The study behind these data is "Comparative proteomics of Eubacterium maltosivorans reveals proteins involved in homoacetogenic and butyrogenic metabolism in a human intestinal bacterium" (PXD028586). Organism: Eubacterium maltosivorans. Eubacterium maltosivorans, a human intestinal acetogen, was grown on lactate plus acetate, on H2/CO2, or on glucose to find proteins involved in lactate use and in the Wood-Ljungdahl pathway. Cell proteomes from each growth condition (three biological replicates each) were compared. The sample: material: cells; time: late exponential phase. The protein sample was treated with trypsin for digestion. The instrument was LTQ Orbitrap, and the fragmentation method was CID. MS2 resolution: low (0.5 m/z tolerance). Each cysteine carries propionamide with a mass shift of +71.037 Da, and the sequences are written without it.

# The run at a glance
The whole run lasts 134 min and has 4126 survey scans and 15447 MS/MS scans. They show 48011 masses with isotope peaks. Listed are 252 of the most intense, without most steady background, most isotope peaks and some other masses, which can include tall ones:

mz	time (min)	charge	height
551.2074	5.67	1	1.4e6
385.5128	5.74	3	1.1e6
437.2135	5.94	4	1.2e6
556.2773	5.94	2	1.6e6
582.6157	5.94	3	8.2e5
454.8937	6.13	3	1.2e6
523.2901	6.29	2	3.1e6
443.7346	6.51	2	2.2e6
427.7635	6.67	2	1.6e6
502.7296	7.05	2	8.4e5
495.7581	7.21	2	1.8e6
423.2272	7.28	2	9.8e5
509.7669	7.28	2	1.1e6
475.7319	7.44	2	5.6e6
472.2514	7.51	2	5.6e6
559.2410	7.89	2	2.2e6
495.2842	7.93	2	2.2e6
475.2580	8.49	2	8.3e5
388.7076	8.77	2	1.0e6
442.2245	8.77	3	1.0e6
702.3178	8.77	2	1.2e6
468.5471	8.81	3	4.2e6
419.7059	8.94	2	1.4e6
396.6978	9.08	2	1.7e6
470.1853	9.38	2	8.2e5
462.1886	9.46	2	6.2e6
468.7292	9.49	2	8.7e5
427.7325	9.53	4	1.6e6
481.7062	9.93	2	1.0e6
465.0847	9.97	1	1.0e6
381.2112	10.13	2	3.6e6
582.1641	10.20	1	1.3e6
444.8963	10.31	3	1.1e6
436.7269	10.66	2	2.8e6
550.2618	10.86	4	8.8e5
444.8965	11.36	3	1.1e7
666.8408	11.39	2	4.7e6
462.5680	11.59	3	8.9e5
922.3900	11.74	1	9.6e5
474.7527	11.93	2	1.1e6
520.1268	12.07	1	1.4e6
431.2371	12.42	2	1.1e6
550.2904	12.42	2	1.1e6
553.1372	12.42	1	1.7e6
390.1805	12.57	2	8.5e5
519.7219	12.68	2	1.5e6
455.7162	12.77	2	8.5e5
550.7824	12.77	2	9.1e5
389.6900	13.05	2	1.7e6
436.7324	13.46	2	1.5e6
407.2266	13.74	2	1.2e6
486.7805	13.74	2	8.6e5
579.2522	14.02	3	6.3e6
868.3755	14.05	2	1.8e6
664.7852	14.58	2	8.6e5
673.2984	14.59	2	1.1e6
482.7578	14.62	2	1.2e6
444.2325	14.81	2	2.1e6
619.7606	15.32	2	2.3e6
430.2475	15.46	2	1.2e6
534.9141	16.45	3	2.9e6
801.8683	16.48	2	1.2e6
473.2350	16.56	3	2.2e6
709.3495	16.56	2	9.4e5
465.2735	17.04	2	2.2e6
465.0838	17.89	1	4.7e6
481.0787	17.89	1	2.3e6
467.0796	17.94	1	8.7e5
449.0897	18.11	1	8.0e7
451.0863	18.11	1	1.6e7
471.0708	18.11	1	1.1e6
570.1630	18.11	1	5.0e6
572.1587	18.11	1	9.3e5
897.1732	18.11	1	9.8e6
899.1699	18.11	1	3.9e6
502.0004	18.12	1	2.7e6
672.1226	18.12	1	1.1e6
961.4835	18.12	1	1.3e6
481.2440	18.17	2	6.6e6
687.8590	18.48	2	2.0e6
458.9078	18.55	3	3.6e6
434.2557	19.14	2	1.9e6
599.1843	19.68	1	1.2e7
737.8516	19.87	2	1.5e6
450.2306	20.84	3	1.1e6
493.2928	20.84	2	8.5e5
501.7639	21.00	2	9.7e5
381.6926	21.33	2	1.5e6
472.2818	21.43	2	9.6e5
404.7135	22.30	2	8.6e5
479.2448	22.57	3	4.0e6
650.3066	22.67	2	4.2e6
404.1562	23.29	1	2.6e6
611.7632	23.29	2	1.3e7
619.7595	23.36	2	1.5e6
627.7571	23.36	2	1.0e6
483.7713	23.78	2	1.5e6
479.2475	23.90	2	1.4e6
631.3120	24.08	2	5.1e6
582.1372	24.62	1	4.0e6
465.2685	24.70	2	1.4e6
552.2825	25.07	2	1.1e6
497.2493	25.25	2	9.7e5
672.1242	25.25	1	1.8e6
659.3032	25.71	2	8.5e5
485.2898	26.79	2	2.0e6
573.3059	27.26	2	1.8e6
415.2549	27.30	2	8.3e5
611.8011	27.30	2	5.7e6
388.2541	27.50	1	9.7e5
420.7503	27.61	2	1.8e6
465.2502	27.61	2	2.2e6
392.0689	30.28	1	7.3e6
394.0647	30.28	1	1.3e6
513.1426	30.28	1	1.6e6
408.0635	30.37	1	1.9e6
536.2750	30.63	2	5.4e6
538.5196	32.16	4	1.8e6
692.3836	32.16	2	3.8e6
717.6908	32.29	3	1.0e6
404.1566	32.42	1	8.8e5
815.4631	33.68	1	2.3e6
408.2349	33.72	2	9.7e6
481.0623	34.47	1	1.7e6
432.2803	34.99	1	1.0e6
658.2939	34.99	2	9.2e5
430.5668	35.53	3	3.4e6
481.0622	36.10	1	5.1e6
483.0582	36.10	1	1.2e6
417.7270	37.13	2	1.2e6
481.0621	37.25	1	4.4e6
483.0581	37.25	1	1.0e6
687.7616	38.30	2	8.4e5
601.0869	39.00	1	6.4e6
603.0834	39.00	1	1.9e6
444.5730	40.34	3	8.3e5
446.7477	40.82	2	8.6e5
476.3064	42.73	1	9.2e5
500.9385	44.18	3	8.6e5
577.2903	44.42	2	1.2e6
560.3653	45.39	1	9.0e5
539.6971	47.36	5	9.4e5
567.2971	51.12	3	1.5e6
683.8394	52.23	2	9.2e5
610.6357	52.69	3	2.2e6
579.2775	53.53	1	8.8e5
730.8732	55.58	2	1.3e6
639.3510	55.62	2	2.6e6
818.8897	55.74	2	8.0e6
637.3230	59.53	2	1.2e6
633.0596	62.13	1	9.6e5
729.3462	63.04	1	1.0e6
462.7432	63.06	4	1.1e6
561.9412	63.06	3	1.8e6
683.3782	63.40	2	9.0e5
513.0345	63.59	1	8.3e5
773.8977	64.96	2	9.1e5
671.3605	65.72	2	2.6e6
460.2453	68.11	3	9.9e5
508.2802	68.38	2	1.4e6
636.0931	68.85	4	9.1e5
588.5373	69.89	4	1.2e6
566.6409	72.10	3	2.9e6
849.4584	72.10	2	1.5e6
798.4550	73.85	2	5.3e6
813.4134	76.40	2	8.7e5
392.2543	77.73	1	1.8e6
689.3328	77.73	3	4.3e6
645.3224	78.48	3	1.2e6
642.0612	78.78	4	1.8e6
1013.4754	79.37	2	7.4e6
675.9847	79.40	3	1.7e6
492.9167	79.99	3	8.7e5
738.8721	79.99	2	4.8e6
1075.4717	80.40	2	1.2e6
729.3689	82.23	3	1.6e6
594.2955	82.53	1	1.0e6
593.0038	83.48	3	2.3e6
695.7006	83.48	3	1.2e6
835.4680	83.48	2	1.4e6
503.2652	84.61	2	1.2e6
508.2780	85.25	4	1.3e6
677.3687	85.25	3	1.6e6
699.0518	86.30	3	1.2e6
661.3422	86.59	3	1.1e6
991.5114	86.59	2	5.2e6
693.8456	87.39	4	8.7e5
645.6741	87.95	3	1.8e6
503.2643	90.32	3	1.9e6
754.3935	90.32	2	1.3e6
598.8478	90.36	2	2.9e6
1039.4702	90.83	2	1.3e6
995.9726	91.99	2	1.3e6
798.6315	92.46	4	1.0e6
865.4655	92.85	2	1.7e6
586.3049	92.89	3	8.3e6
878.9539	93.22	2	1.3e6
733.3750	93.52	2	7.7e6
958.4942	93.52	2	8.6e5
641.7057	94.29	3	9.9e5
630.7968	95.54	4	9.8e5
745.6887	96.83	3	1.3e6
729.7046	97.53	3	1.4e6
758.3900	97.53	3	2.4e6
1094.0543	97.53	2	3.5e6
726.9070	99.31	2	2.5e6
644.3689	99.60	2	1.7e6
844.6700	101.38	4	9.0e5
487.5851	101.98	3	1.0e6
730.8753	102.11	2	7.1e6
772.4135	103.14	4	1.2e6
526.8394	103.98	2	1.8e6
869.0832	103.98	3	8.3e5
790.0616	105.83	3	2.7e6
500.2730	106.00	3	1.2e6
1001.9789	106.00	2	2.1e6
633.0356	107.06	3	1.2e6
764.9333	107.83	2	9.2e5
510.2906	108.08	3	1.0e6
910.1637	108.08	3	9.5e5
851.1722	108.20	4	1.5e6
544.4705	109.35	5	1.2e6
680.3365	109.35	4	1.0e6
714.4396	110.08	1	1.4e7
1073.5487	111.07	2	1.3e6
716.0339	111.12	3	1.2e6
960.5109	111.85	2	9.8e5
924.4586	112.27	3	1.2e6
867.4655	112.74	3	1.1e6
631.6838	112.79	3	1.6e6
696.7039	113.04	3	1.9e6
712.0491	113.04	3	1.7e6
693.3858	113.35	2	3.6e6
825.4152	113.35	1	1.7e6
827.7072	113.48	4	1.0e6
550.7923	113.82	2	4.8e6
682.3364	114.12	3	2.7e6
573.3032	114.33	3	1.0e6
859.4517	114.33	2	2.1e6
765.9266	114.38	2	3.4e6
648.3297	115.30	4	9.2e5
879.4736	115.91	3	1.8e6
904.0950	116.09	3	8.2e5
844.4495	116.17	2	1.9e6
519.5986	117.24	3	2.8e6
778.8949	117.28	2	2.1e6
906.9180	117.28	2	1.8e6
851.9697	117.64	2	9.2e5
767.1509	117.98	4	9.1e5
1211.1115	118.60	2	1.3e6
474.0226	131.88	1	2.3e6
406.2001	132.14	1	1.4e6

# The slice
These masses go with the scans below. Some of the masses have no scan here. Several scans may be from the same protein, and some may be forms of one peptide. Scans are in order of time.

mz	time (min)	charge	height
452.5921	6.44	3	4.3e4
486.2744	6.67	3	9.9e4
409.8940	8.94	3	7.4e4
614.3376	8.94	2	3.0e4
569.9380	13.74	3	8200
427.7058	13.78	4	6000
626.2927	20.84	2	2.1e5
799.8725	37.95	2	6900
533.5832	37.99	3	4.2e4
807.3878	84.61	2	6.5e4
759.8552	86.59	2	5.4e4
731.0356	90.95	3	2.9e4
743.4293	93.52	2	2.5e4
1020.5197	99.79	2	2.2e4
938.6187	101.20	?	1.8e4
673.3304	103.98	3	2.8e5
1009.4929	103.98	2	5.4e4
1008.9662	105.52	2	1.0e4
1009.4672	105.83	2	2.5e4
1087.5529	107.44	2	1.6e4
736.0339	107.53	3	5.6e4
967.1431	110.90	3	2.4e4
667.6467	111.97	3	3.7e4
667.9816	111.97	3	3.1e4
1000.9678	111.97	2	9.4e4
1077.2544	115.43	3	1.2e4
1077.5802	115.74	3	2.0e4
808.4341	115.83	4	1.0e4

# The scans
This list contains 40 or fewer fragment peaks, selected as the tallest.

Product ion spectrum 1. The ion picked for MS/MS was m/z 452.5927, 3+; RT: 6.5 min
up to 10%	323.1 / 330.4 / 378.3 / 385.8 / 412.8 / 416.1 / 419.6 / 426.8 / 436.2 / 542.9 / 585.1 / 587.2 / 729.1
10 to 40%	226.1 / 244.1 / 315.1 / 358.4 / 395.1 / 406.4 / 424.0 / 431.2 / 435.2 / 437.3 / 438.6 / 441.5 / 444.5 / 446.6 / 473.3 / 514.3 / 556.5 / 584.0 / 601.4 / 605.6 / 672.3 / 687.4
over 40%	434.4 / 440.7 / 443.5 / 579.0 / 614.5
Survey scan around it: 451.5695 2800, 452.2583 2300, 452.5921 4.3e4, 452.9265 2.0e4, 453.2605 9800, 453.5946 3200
Interpreted peaks:
  358.4 y3
  378.3 b8++
  514.3 y5
  556.5 b6
  579.0 y12++
  601.4 y6
  605.6 b13++ or y13-H2O++
  614.5 y13++
  672.3 y7
Peptide call: KAAGIDKASGVPNK (confidence 0.99)

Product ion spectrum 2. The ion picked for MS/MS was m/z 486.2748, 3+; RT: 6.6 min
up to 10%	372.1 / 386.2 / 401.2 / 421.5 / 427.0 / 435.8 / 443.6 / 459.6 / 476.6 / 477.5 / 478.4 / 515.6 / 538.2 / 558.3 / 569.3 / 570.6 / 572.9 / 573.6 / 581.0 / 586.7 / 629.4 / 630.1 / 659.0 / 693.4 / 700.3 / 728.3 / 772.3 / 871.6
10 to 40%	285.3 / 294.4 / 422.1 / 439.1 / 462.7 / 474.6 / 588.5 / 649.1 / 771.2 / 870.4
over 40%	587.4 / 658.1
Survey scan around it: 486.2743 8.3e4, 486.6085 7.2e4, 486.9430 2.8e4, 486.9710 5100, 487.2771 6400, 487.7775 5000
Interpreted peaks:
  294.4 y5++
  372.1 y7++
  386.2 b9++
  435.8 b10++
  439.1 y13+++
  462.7 y14+++
  538.2 b6-H2O
  569.3 y5-H2O
  572.9 y11++
  587.4 y5
  588.5 y5 isotope
  629.4 y12++
  649.1 y13-H2O++ or y13-NH3++
  658.1 y13++
  693.4 y14++
  771.2 b9
  772.3 b9 isotope
  870.4 b10
  871.6 b10 isotope
Peptide call: AAGIDKASGVPNKTK (confidence 0.99)

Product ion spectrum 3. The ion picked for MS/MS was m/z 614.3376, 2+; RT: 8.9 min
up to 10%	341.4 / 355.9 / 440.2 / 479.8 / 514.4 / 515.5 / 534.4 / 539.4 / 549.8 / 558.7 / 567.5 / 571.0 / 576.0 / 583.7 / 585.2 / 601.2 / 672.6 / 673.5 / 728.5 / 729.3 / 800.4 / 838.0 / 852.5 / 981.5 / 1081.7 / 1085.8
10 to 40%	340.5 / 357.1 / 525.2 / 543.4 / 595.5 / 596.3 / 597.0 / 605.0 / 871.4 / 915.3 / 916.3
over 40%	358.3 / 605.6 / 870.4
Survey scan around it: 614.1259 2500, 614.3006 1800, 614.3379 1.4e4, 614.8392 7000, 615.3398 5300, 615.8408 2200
Compared with scan 1, the neutral mass is about 128.10 Da lighter. Recurring here: scan 1's y3, y5, y6 and y7.
Interpreted peaks:
  358.3 y3
  440.2 y4-NH3
  514.4 y5
  539.4 b6-NH3
  543.4 y11++
  601.2 y6
  605.6 prec-H2O++
  672.6 y7
  673.5 y7 isotope
  800.4 y8
  852.5 b10-H2O
  870.4 b10
  871.4 b10 isotope
  915.3 y9
  1081.7 b12
  1085.8 y11
Peptide call: AAGIDKASGVPNK (confidence 0.99)

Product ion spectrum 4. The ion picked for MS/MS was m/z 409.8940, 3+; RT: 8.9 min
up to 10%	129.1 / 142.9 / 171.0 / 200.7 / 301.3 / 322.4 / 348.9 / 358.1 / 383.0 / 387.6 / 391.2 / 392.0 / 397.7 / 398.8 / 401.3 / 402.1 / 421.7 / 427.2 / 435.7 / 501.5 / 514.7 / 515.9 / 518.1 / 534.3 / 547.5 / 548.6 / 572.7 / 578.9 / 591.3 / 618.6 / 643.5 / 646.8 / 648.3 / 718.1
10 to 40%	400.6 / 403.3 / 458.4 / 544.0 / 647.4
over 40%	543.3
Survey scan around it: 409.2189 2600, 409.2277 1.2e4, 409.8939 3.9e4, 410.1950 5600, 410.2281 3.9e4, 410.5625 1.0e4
Against scan 2, this peptide measures about 229.14 Da lighter. The peaks in common include that scan's b10++. Shifted by that mass, divided by the ion's charge: scan 2's y5 to 358.1 (y3 here), y11++ to 458.4 (y9++ here), y12++ to 514.7 (y10++ here), y13++ to 543.3 (y11++ here), y14++ to 578.9 (y12++ here).
Interpreted peaks:
  129.1 y1-H2O
  142.9 b2
  301.3 y6++
  358.1 y3
  400.6 y8++
  435.7 b10++
  458.4 y9++
  514.7 y10++
  543.3 y11++
  578.9 y12++
Peptide call: AAGIDKASGVPNK (confidence 0.99)

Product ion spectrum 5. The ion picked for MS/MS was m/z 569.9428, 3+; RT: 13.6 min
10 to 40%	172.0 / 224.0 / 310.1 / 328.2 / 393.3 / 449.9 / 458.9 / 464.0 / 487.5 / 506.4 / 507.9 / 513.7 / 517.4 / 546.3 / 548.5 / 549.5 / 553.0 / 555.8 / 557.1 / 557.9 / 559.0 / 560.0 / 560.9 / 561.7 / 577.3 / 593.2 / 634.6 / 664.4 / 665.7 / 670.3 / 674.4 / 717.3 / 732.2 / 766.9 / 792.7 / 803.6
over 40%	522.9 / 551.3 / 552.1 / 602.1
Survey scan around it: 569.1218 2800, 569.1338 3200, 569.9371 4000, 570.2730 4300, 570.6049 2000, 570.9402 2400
Interpreted peaks:
  393.3 b7++
  458.9 b8++
  487.5 b9++
  506.4 y4
  522.9 b10++
  577.3 y5
  602.1 b12++
  664.4 y6
  674.4 b13-H2O++
  732.2 b14++
  792.7 y8
Peptide call: YHRSPGSMGASAYPAR (confidence 0.99)

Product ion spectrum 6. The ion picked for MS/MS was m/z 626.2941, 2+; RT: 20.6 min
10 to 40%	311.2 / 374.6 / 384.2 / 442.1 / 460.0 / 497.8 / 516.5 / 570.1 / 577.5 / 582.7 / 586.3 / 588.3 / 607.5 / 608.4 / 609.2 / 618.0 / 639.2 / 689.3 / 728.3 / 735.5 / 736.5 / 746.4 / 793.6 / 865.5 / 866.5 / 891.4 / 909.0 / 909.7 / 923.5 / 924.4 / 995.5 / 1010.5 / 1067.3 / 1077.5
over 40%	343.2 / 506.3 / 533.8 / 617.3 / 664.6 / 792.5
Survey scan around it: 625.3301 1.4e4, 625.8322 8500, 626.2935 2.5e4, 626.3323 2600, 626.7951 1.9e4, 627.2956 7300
Relative to scan 5, this peptide measures about 456.23 Da lighter. The peaks in common include scan 5's y4, y5, y6 and y8.
Interpreted peaks:
  311.2 b4-H2O
  343.2 y3
  442.1 b5-H2O
  460.0 b5
  506.3 y4
  570.1 b7-H2O
  577.5 y5
  582.7 y12++
  588.3 b7
  617.3 prec-H2O++
  664.6 y6
  728.3 b9-H2O
  735.5 y7
  746.4 b9
  792.5 y8
  793.6 y8 isotope
  891.4 b10-H2O
  923.5 y9
  924.4 y9 isotope
  1010.5 y10
  1077.5 b12
Peptide call: SPGSMGASAYPAR (confidence 0.99)

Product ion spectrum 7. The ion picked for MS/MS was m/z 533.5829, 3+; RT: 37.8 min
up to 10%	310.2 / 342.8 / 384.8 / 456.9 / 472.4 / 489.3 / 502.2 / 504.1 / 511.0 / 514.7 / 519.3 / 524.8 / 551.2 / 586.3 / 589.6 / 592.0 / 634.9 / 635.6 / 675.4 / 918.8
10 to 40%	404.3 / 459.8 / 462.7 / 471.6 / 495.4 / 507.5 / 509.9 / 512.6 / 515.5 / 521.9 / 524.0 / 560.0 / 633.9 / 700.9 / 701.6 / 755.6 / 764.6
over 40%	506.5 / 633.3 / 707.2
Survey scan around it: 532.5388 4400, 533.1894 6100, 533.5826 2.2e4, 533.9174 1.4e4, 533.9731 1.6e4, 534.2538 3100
Interpreted peaks:
  404.3 y4
  459.8 y9++
  471.6 y13+++
  495.4 y10++
  502.2 y5-NH3
  509.9 y14+++
  519.3 y5
  560.0 y11++
  633.3 y12++
  707.2 y13++
  755.6 y14-H2O++
  764.6 y14++
Peptide call: ADM(ox)FEAGDKVDISGK (confidence 0.99)

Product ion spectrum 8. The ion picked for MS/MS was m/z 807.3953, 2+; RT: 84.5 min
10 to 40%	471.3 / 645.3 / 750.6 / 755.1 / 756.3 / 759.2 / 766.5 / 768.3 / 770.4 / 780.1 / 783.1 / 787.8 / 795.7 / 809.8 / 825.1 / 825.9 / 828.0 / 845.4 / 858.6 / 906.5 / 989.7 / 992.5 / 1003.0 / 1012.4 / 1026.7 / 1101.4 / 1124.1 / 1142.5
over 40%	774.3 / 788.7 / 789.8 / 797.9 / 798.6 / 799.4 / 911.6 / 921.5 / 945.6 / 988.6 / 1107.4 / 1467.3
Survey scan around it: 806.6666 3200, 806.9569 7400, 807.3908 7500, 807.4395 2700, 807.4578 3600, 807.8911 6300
Interpreted peaks:
  645.3 y6
  750.6 y13++
  774.3 y7
  797.9 prec-H2O++
  921.5 y8
  992.5 y9
  1107.4 y10
Peptide call: LDDYDAFETGQVIK (confidence 0.99)

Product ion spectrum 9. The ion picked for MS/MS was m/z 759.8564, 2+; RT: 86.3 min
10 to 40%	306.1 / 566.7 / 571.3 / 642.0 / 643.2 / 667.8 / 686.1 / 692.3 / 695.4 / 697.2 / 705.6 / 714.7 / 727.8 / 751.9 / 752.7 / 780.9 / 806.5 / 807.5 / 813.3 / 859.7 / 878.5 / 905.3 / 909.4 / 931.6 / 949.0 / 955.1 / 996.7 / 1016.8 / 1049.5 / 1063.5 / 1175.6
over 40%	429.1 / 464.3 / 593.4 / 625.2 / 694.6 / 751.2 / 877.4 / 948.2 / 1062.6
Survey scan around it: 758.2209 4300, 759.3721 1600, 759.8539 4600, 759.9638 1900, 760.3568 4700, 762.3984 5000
Interpreted peaks:
  306.1 y2
  464.3 y4
  571.3 b5
  593.4 y5
  625.2 b6-NH3
  692.3 y6
  694.6 y13++
  751.2 prec-H2O++
  806.5 y7
  807.5 y7 isotope
  877.4 y8
  878.5 y8 isotope
  931.6 y9-NH3
  948.2 y9
  1062.6 y10
  1063.5 y10 isotope
  1175.6 y11
Peptide call: MPDLNAANVESAMR (confidence 0.99)

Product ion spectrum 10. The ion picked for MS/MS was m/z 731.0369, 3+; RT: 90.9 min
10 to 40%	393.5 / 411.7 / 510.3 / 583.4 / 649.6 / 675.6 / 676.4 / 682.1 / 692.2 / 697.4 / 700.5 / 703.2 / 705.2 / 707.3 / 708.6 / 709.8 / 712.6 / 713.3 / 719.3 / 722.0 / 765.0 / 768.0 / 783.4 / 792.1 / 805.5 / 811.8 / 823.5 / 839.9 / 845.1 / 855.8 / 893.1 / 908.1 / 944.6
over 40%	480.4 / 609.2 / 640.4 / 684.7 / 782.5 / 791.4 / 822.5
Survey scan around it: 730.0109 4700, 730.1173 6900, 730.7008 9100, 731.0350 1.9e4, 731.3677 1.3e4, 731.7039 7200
Interpreted peaks:
  393.5 y3
  480.4 y4
  510.3 b5-H2O
  609.2 y5
  649.6 b12++
  708.6 y6
  768.0 y14++
  791.4 b15++
  805.5 y7-NH3
  822.5 y7
  823.5 y7 isotope
Peptide call: EIATLKMPDLNAANVESAM(ox)R picked at isotope +1 (confidence 0.90)

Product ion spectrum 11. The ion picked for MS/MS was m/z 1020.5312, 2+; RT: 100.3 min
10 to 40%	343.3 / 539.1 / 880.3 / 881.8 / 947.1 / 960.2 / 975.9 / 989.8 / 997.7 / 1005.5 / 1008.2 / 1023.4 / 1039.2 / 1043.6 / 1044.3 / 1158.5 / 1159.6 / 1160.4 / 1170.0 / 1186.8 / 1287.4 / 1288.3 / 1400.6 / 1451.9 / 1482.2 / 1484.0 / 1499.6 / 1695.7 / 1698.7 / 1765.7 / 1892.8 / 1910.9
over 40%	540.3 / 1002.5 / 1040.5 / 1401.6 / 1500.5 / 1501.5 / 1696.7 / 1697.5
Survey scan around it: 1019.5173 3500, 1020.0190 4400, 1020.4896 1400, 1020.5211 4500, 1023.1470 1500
Interpreted peaks:
  540.3 b5
  1002.5 y9
  1287.4 y11
  1288.3 b12
  1500.5 y14
  1501.5 y14 isotope
  1765.7 b17
Peptide call: DPVLDGGVVWLHYIGSGQK (confidence 0.90)

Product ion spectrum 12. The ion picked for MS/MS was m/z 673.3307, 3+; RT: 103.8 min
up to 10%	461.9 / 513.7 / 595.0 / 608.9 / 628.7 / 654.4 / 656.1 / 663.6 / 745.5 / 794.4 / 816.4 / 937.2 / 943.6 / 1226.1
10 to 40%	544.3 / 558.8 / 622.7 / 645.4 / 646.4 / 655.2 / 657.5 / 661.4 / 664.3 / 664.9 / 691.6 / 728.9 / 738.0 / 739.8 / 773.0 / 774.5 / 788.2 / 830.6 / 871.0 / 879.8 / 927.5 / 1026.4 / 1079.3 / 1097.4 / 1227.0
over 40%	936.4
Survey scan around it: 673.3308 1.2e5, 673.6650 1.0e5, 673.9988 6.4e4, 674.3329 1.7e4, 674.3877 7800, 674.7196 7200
Interpreted peaks:
  513.7 b8++
  544.3 y5
  622.7 b10++
  645.4 y6
  646.4 y6 isotope
  728.9 b12-H2O++
  738.0 b12++
  774.5 y7
  830.6 b14++
  871.0 b15-H2O++
  879.8 b15++
  927.5 b16-H2O++
  936.4 b16++
  1026.4 b8
  1097.4 b9
Peptide call: EFKLDDYDAFETGQVIK (confidence 0.99)

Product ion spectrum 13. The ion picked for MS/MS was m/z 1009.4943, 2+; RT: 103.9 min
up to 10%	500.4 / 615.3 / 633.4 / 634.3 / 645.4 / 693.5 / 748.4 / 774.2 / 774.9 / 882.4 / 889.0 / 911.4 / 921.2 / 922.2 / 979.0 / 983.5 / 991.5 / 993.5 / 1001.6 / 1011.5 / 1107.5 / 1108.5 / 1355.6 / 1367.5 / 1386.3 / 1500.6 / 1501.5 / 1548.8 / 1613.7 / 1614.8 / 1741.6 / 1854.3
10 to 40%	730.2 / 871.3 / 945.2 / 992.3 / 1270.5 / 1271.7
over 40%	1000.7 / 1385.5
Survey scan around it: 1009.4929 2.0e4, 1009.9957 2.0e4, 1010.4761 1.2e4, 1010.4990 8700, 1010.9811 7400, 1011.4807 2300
Compared with scan 8, the neutral mass is about 404.20 Da heavier. Shared peaks include scan 8's y6, y7, y8, y9 and y10.
Interpreted peaks:
  615.3 b5-H2O
  633.4 b5
  645.4 y6
  693.5 y12++
  730.2 b6-H2O
  748.4 b6
  774.2 y7
  871.3 y15++
  911.4 b7
  921.2 y8
  945.2 y16++
  992.3 y9
  1000.7 prec-H2O++
  1107.5 y10
  1270.5 y11
  1355.6 b11-H2O
  1367.5 y12-H2O
  1385.5 y12
  1500.6 y13
  1501.5 y13 isotope
  1613.7 y14
  1614.8 y14 isotope
Peptide call: EFKLDDYDAFETGQVIK (confidence 0.99)

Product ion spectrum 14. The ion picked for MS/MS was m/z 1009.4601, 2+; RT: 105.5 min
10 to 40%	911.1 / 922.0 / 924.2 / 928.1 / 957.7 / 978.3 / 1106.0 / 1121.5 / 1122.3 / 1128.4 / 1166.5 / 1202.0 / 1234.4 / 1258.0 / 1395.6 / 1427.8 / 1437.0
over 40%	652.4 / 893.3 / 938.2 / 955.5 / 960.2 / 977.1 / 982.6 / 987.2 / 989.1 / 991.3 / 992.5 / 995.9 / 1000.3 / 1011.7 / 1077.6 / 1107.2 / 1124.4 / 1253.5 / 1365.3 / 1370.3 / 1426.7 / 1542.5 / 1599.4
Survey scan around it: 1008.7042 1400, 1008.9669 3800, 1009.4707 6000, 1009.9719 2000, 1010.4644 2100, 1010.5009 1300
Interpreted peaks:
  652.4 y6
  893.3 y8
  1000.3 prec-H2O++
  1077.6 y10
  1124.4 b10
  1426.7 y13
  1427.8 y13 isotope
Peptide call: NM(ox)DVDGYEAIQLAYGDVK picked at isotope +1 (confidence 0.65)

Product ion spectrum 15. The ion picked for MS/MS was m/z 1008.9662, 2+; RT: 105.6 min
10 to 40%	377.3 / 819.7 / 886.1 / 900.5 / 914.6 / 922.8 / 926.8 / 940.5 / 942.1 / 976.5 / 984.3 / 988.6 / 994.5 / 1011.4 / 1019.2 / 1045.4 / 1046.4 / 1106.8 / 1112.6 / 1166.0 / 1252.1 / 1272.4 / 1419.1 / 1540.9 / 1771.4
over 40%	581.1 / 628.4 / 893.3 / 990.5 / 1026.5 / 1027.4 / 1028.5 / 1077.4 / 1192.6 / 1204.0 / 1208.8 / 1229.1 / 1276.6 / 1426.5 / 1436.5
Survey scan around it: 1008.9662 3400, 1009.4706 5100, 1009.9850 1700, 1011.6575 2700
Interpreted peaks:
  581.1 y5
  893.3 y8
  1011.4 b9
  1077.4 y10
  1426.5 y13
  1436.5 b13
  1771.4 b16
Peptide call: NM(ox)DVDGYEAIQLAYGDVK (confidence 0.90)

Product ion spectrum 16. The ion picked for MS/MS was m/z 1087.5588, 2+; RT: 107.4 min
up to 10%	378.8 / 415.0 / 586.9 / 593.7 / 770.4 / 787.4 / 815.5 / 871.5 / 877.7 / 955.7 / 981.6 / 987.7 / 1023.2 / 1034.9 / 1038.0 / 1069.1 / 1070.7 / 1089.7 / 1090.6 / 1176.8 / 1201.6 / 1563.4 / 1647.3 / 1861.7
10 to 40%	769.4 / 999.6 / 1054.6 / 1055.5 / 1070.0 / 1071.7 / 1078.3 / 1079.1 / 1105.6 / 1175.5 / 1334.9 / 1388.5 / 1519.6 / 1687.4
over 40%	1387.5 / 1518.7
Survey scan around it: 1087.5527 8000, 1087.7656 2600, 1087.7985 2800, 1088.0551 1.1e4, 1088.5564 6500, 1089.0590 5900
Interpreted peaks:
  415.0 b4
  769.4 b7-H2O
  787.4 b7
  871.5 y16-H2O++
  877.7 y8
  981.6 b9-H2O
  999.6 b9
  1023.2 y19++
  1078.3 prec-H2O++
  1175.5 y11
  1387.5 y13
  1388.5 y13 isotope
  1518.7 y14
  1519.6 y14 isotope
Peptide call: EIATLKMPDLNAANVESAMR (confidence 0.90)

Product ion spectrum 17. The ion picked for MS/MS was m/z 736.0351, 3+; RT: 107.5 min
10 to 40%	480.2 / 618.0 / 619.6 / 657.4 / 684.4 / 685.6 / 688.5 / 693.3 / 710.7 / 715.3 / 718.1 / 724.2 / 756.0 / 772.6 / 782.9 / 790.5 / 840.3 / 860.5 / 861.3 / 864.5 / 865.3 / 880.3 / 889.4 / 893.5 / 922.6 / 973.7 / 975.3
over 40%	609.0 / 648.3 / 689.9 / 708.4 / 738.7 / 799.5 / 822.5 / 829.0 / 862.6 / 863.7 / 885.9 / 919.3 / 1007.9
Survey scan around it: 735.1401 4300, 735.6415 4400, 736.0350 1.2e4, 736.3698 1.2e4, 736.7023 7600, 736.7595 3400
Interpreted peaks:
  480.2 y4
  657.4 b12++
  708.4 y6
  790.5 b15-H2O++
  799.5 b15++
  822.5 y7
  840.3 y15++
  893.5 y8
  973.7 y18-H2O++
Peptide call: EIATLKM(ox)PDLNAANVESAM(ox)R (confidence 0.90)

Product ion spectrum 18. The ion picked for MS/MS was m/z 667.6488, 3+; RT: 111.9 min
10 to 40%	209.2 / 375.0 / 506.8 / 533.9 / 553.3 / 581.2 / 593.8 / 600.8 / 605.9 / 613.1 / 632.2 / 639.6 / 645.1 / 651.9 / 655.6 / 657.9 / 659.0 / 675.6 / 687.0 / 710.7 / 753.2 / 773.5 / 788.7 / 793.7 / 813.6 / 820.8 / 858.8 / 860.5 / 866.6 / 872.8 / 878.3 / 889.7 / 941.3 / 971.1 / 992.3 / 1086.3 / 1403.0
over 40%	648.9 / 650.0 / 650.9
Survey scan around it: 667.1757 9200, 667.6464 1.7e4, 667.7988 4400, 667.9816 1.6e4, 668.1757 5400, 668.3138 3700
Interpreted peaks:
  581.2 y5
  632.2 b6
  675.6 b12++
  710.7 b13++
  820.8 b15++ or y15++
  878.3 b16++ or y16++
Peptide call: NMDVDGYEAIQLAYGDVK (confidence 0.90)

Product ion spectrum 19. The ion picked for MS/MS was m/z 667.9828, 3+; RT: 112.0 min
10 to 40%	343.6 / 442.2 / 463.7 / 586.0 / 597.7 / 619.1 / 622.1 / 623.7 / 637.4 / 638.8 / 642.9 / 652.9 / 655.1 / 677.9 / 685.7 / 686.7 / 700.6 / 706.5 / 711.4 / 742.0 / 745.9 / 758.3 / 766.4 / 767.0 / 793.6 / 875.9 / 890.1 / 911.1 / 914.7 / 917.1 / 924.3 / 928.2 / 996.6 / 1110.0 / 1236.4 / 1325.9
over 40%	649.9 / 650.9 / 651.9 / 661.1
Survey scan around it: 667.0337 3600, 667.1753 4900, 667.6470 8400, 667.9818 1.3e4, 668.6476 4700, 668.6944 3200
Interpreted peaks:
  442.2 b4-H2O
  619.1 b11++
  685.7 y12++
  924.3 b8
  928.2 b17++
  1236.4 b11
Peptide call: NMDVDGYEAIQLAYGDVK picked at isotope +1 (confidence 0.45)

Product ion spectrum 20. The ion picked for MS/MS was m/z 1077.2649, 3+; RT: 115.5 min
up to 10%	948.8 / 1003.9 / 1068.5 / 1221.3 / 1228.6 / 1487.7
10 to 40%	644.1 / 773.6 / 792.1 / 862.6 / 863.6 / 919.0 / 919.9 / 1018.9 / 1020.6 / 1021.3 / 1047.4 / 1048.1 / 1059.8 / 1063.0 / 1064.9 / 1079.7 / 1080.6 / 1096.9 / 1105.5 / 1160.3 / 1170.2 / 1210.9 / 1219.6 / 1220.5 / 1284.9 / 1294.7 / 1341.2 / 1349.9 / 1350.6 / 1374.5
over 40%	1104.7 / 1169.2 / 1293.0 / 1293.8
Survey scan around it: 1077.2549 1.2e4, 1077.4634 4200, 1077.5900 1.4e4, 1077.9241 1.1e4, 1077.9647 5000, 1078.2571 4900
Interpreted peaks:
  862.6 y16++ or y24+++
  919.0 y17++
  1018.9 y19++
  1020.6 y28+++
  1021.3 b9
  1048.1 y20++
  1104.7 y21++
  1160.3 y22-H2O++
  1169.2 y22++
  1219.6 y23++
  1228.6 y11
  1293.0 y24++
  1349.9 y25++
  1487.7 b14-H2O
Peptide call: IGMTQIFTENGTVIPVTVVEAGPCVVVQKK picked at isotope +1 (confidence 0.90)

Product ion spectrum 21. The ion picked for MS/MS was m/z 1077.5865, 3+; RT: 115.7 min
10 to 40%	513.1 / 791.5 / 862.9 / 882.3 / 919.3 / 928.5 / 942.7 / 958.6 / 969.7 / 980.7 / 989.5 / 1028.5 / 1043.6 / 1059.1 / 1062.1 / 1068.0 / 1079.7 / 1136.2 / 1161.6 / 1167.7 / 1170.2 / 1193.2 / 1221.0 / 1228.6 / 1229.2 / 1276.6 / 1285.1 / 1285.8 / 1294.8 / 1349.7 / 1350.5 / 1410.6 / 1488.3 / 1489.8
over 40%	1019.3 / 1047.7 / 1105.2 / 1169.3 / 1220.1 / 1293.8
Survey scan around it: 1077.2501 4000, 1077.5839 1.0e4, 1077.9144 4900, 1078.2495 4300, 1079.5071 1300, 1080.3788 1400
Interpreted peaks:
  791.5 b7
  862.9 y16++ or y24+++
  919.3 y17++
  1019.3 y19++
  1028.5 y9
  1047.7 y20++
  1105.2 y21++
  1220.1 y23++
  1228.6 y11
  1276.6 b12-H2O
  1293.8 y24++
  1489.8 b14-NH3
Peptide call: IGMTQIFTEN(deam)GTVIPVTVVEAGPCVVVQKK picked at isotope +1 (confidence 0.90)

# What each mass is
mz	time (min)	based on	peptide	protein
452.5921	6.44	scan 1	KAAGIDKASGVPNK	rplK
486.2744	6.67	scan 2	AAGIDKASGVPNKTK	rplK
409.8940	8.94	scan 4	AAGIDKASGVPNK	rplK
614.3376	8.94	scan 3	AAGIDKASGVPNK	rplK
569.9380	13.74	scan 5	YHRSPGSMGASAYPAR	rplC
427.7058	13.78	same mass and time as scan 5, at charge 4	YHRSPGSMGASAYPAR	rplC
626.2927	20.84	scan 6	SPGSMGASAYPAR	rplC
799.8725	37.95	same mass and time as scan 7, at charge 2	ADM(ox)FEAGDKVDISGK	rplC
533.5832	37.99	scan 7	ADM(ox)FEAGDKVDISGK	rplC
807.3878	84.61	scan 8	LDDYDAFETGQVIK	rplC
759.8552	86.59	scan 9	MPDLNAANVESAMR	rplK
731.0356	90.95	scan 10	EIATLKMPDLNAANVESAM(ox)R picked at isotope +1	rplK
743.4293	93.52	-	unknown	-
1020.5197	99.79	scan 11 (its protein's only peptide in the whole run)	DPVLDGGVVWLHYIGSGQK	ComF family protein (A0A4P9C7D2) (rests on one peptide)
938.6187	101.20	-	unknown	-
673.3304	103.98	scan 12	EFKLDDYDAFETGQVIK	rplC
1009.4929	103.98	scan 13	EFKLDDYDAFETGQVIK	rplC
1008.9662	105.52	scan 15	NM(ox)DVDGYEAIQLAYGDVK	rplC
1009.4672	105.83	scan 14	NM(ox)DVDGYEAIQLAYGDVK picked at isotope +1 (uncertain)	rplC, if the peptide is right
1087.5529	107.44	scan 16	EIATLKMPDLNAANVESAMR	rplK
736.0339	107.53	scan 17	EIATLKM(ox)PDLNAANVESAM(ox)R	rplK
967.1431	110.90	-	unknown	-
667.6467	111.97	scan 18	NMDVDGYEAIQLAYGDVK	rplC
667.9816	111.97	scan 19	NMDVDGYEAIQLAYGDVK picked at isotope +1 (only a guess)	rplC, if the peptide is right
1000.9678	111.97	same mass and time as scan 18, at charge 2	NMDVDGYEAIQLAYGDVK	rplC
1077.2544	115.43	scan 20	IGMTQIFTENGTVIPVTVVEAGPCVVVQKK picked at isotope +1	rplC
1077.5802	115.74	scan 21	IGMTQIFTEN(deam)GTVIPVTVVEAGPCVVVQKK picked at isotope +1	rplC
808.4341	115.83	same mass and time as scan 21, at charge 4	IGMTQIFTEN(deam)GTVIPVTVVEAGPCVVVQKK picked at isotope +1	rplC

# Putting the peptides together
- Scans 1, 2, 3, 4, 9, 10, 16 and 17: 5 peptides of Large ribosomal subunit protein uL11 (rplK, A0A4P9CCG9). These scans cover residues 81-96 and 107-126 of its 141 residues.
- Scans 5, 6, 7, 8, 12, 13, 15, 18, 20 and 21: 7 peptides of Large ribosomal subunit protein uL3 (rplC, A0A4P9C888). These scans cover residues 10-57, 82-113 and 139-154 of its 209 residues. Scans 14 and 19 may belong here too.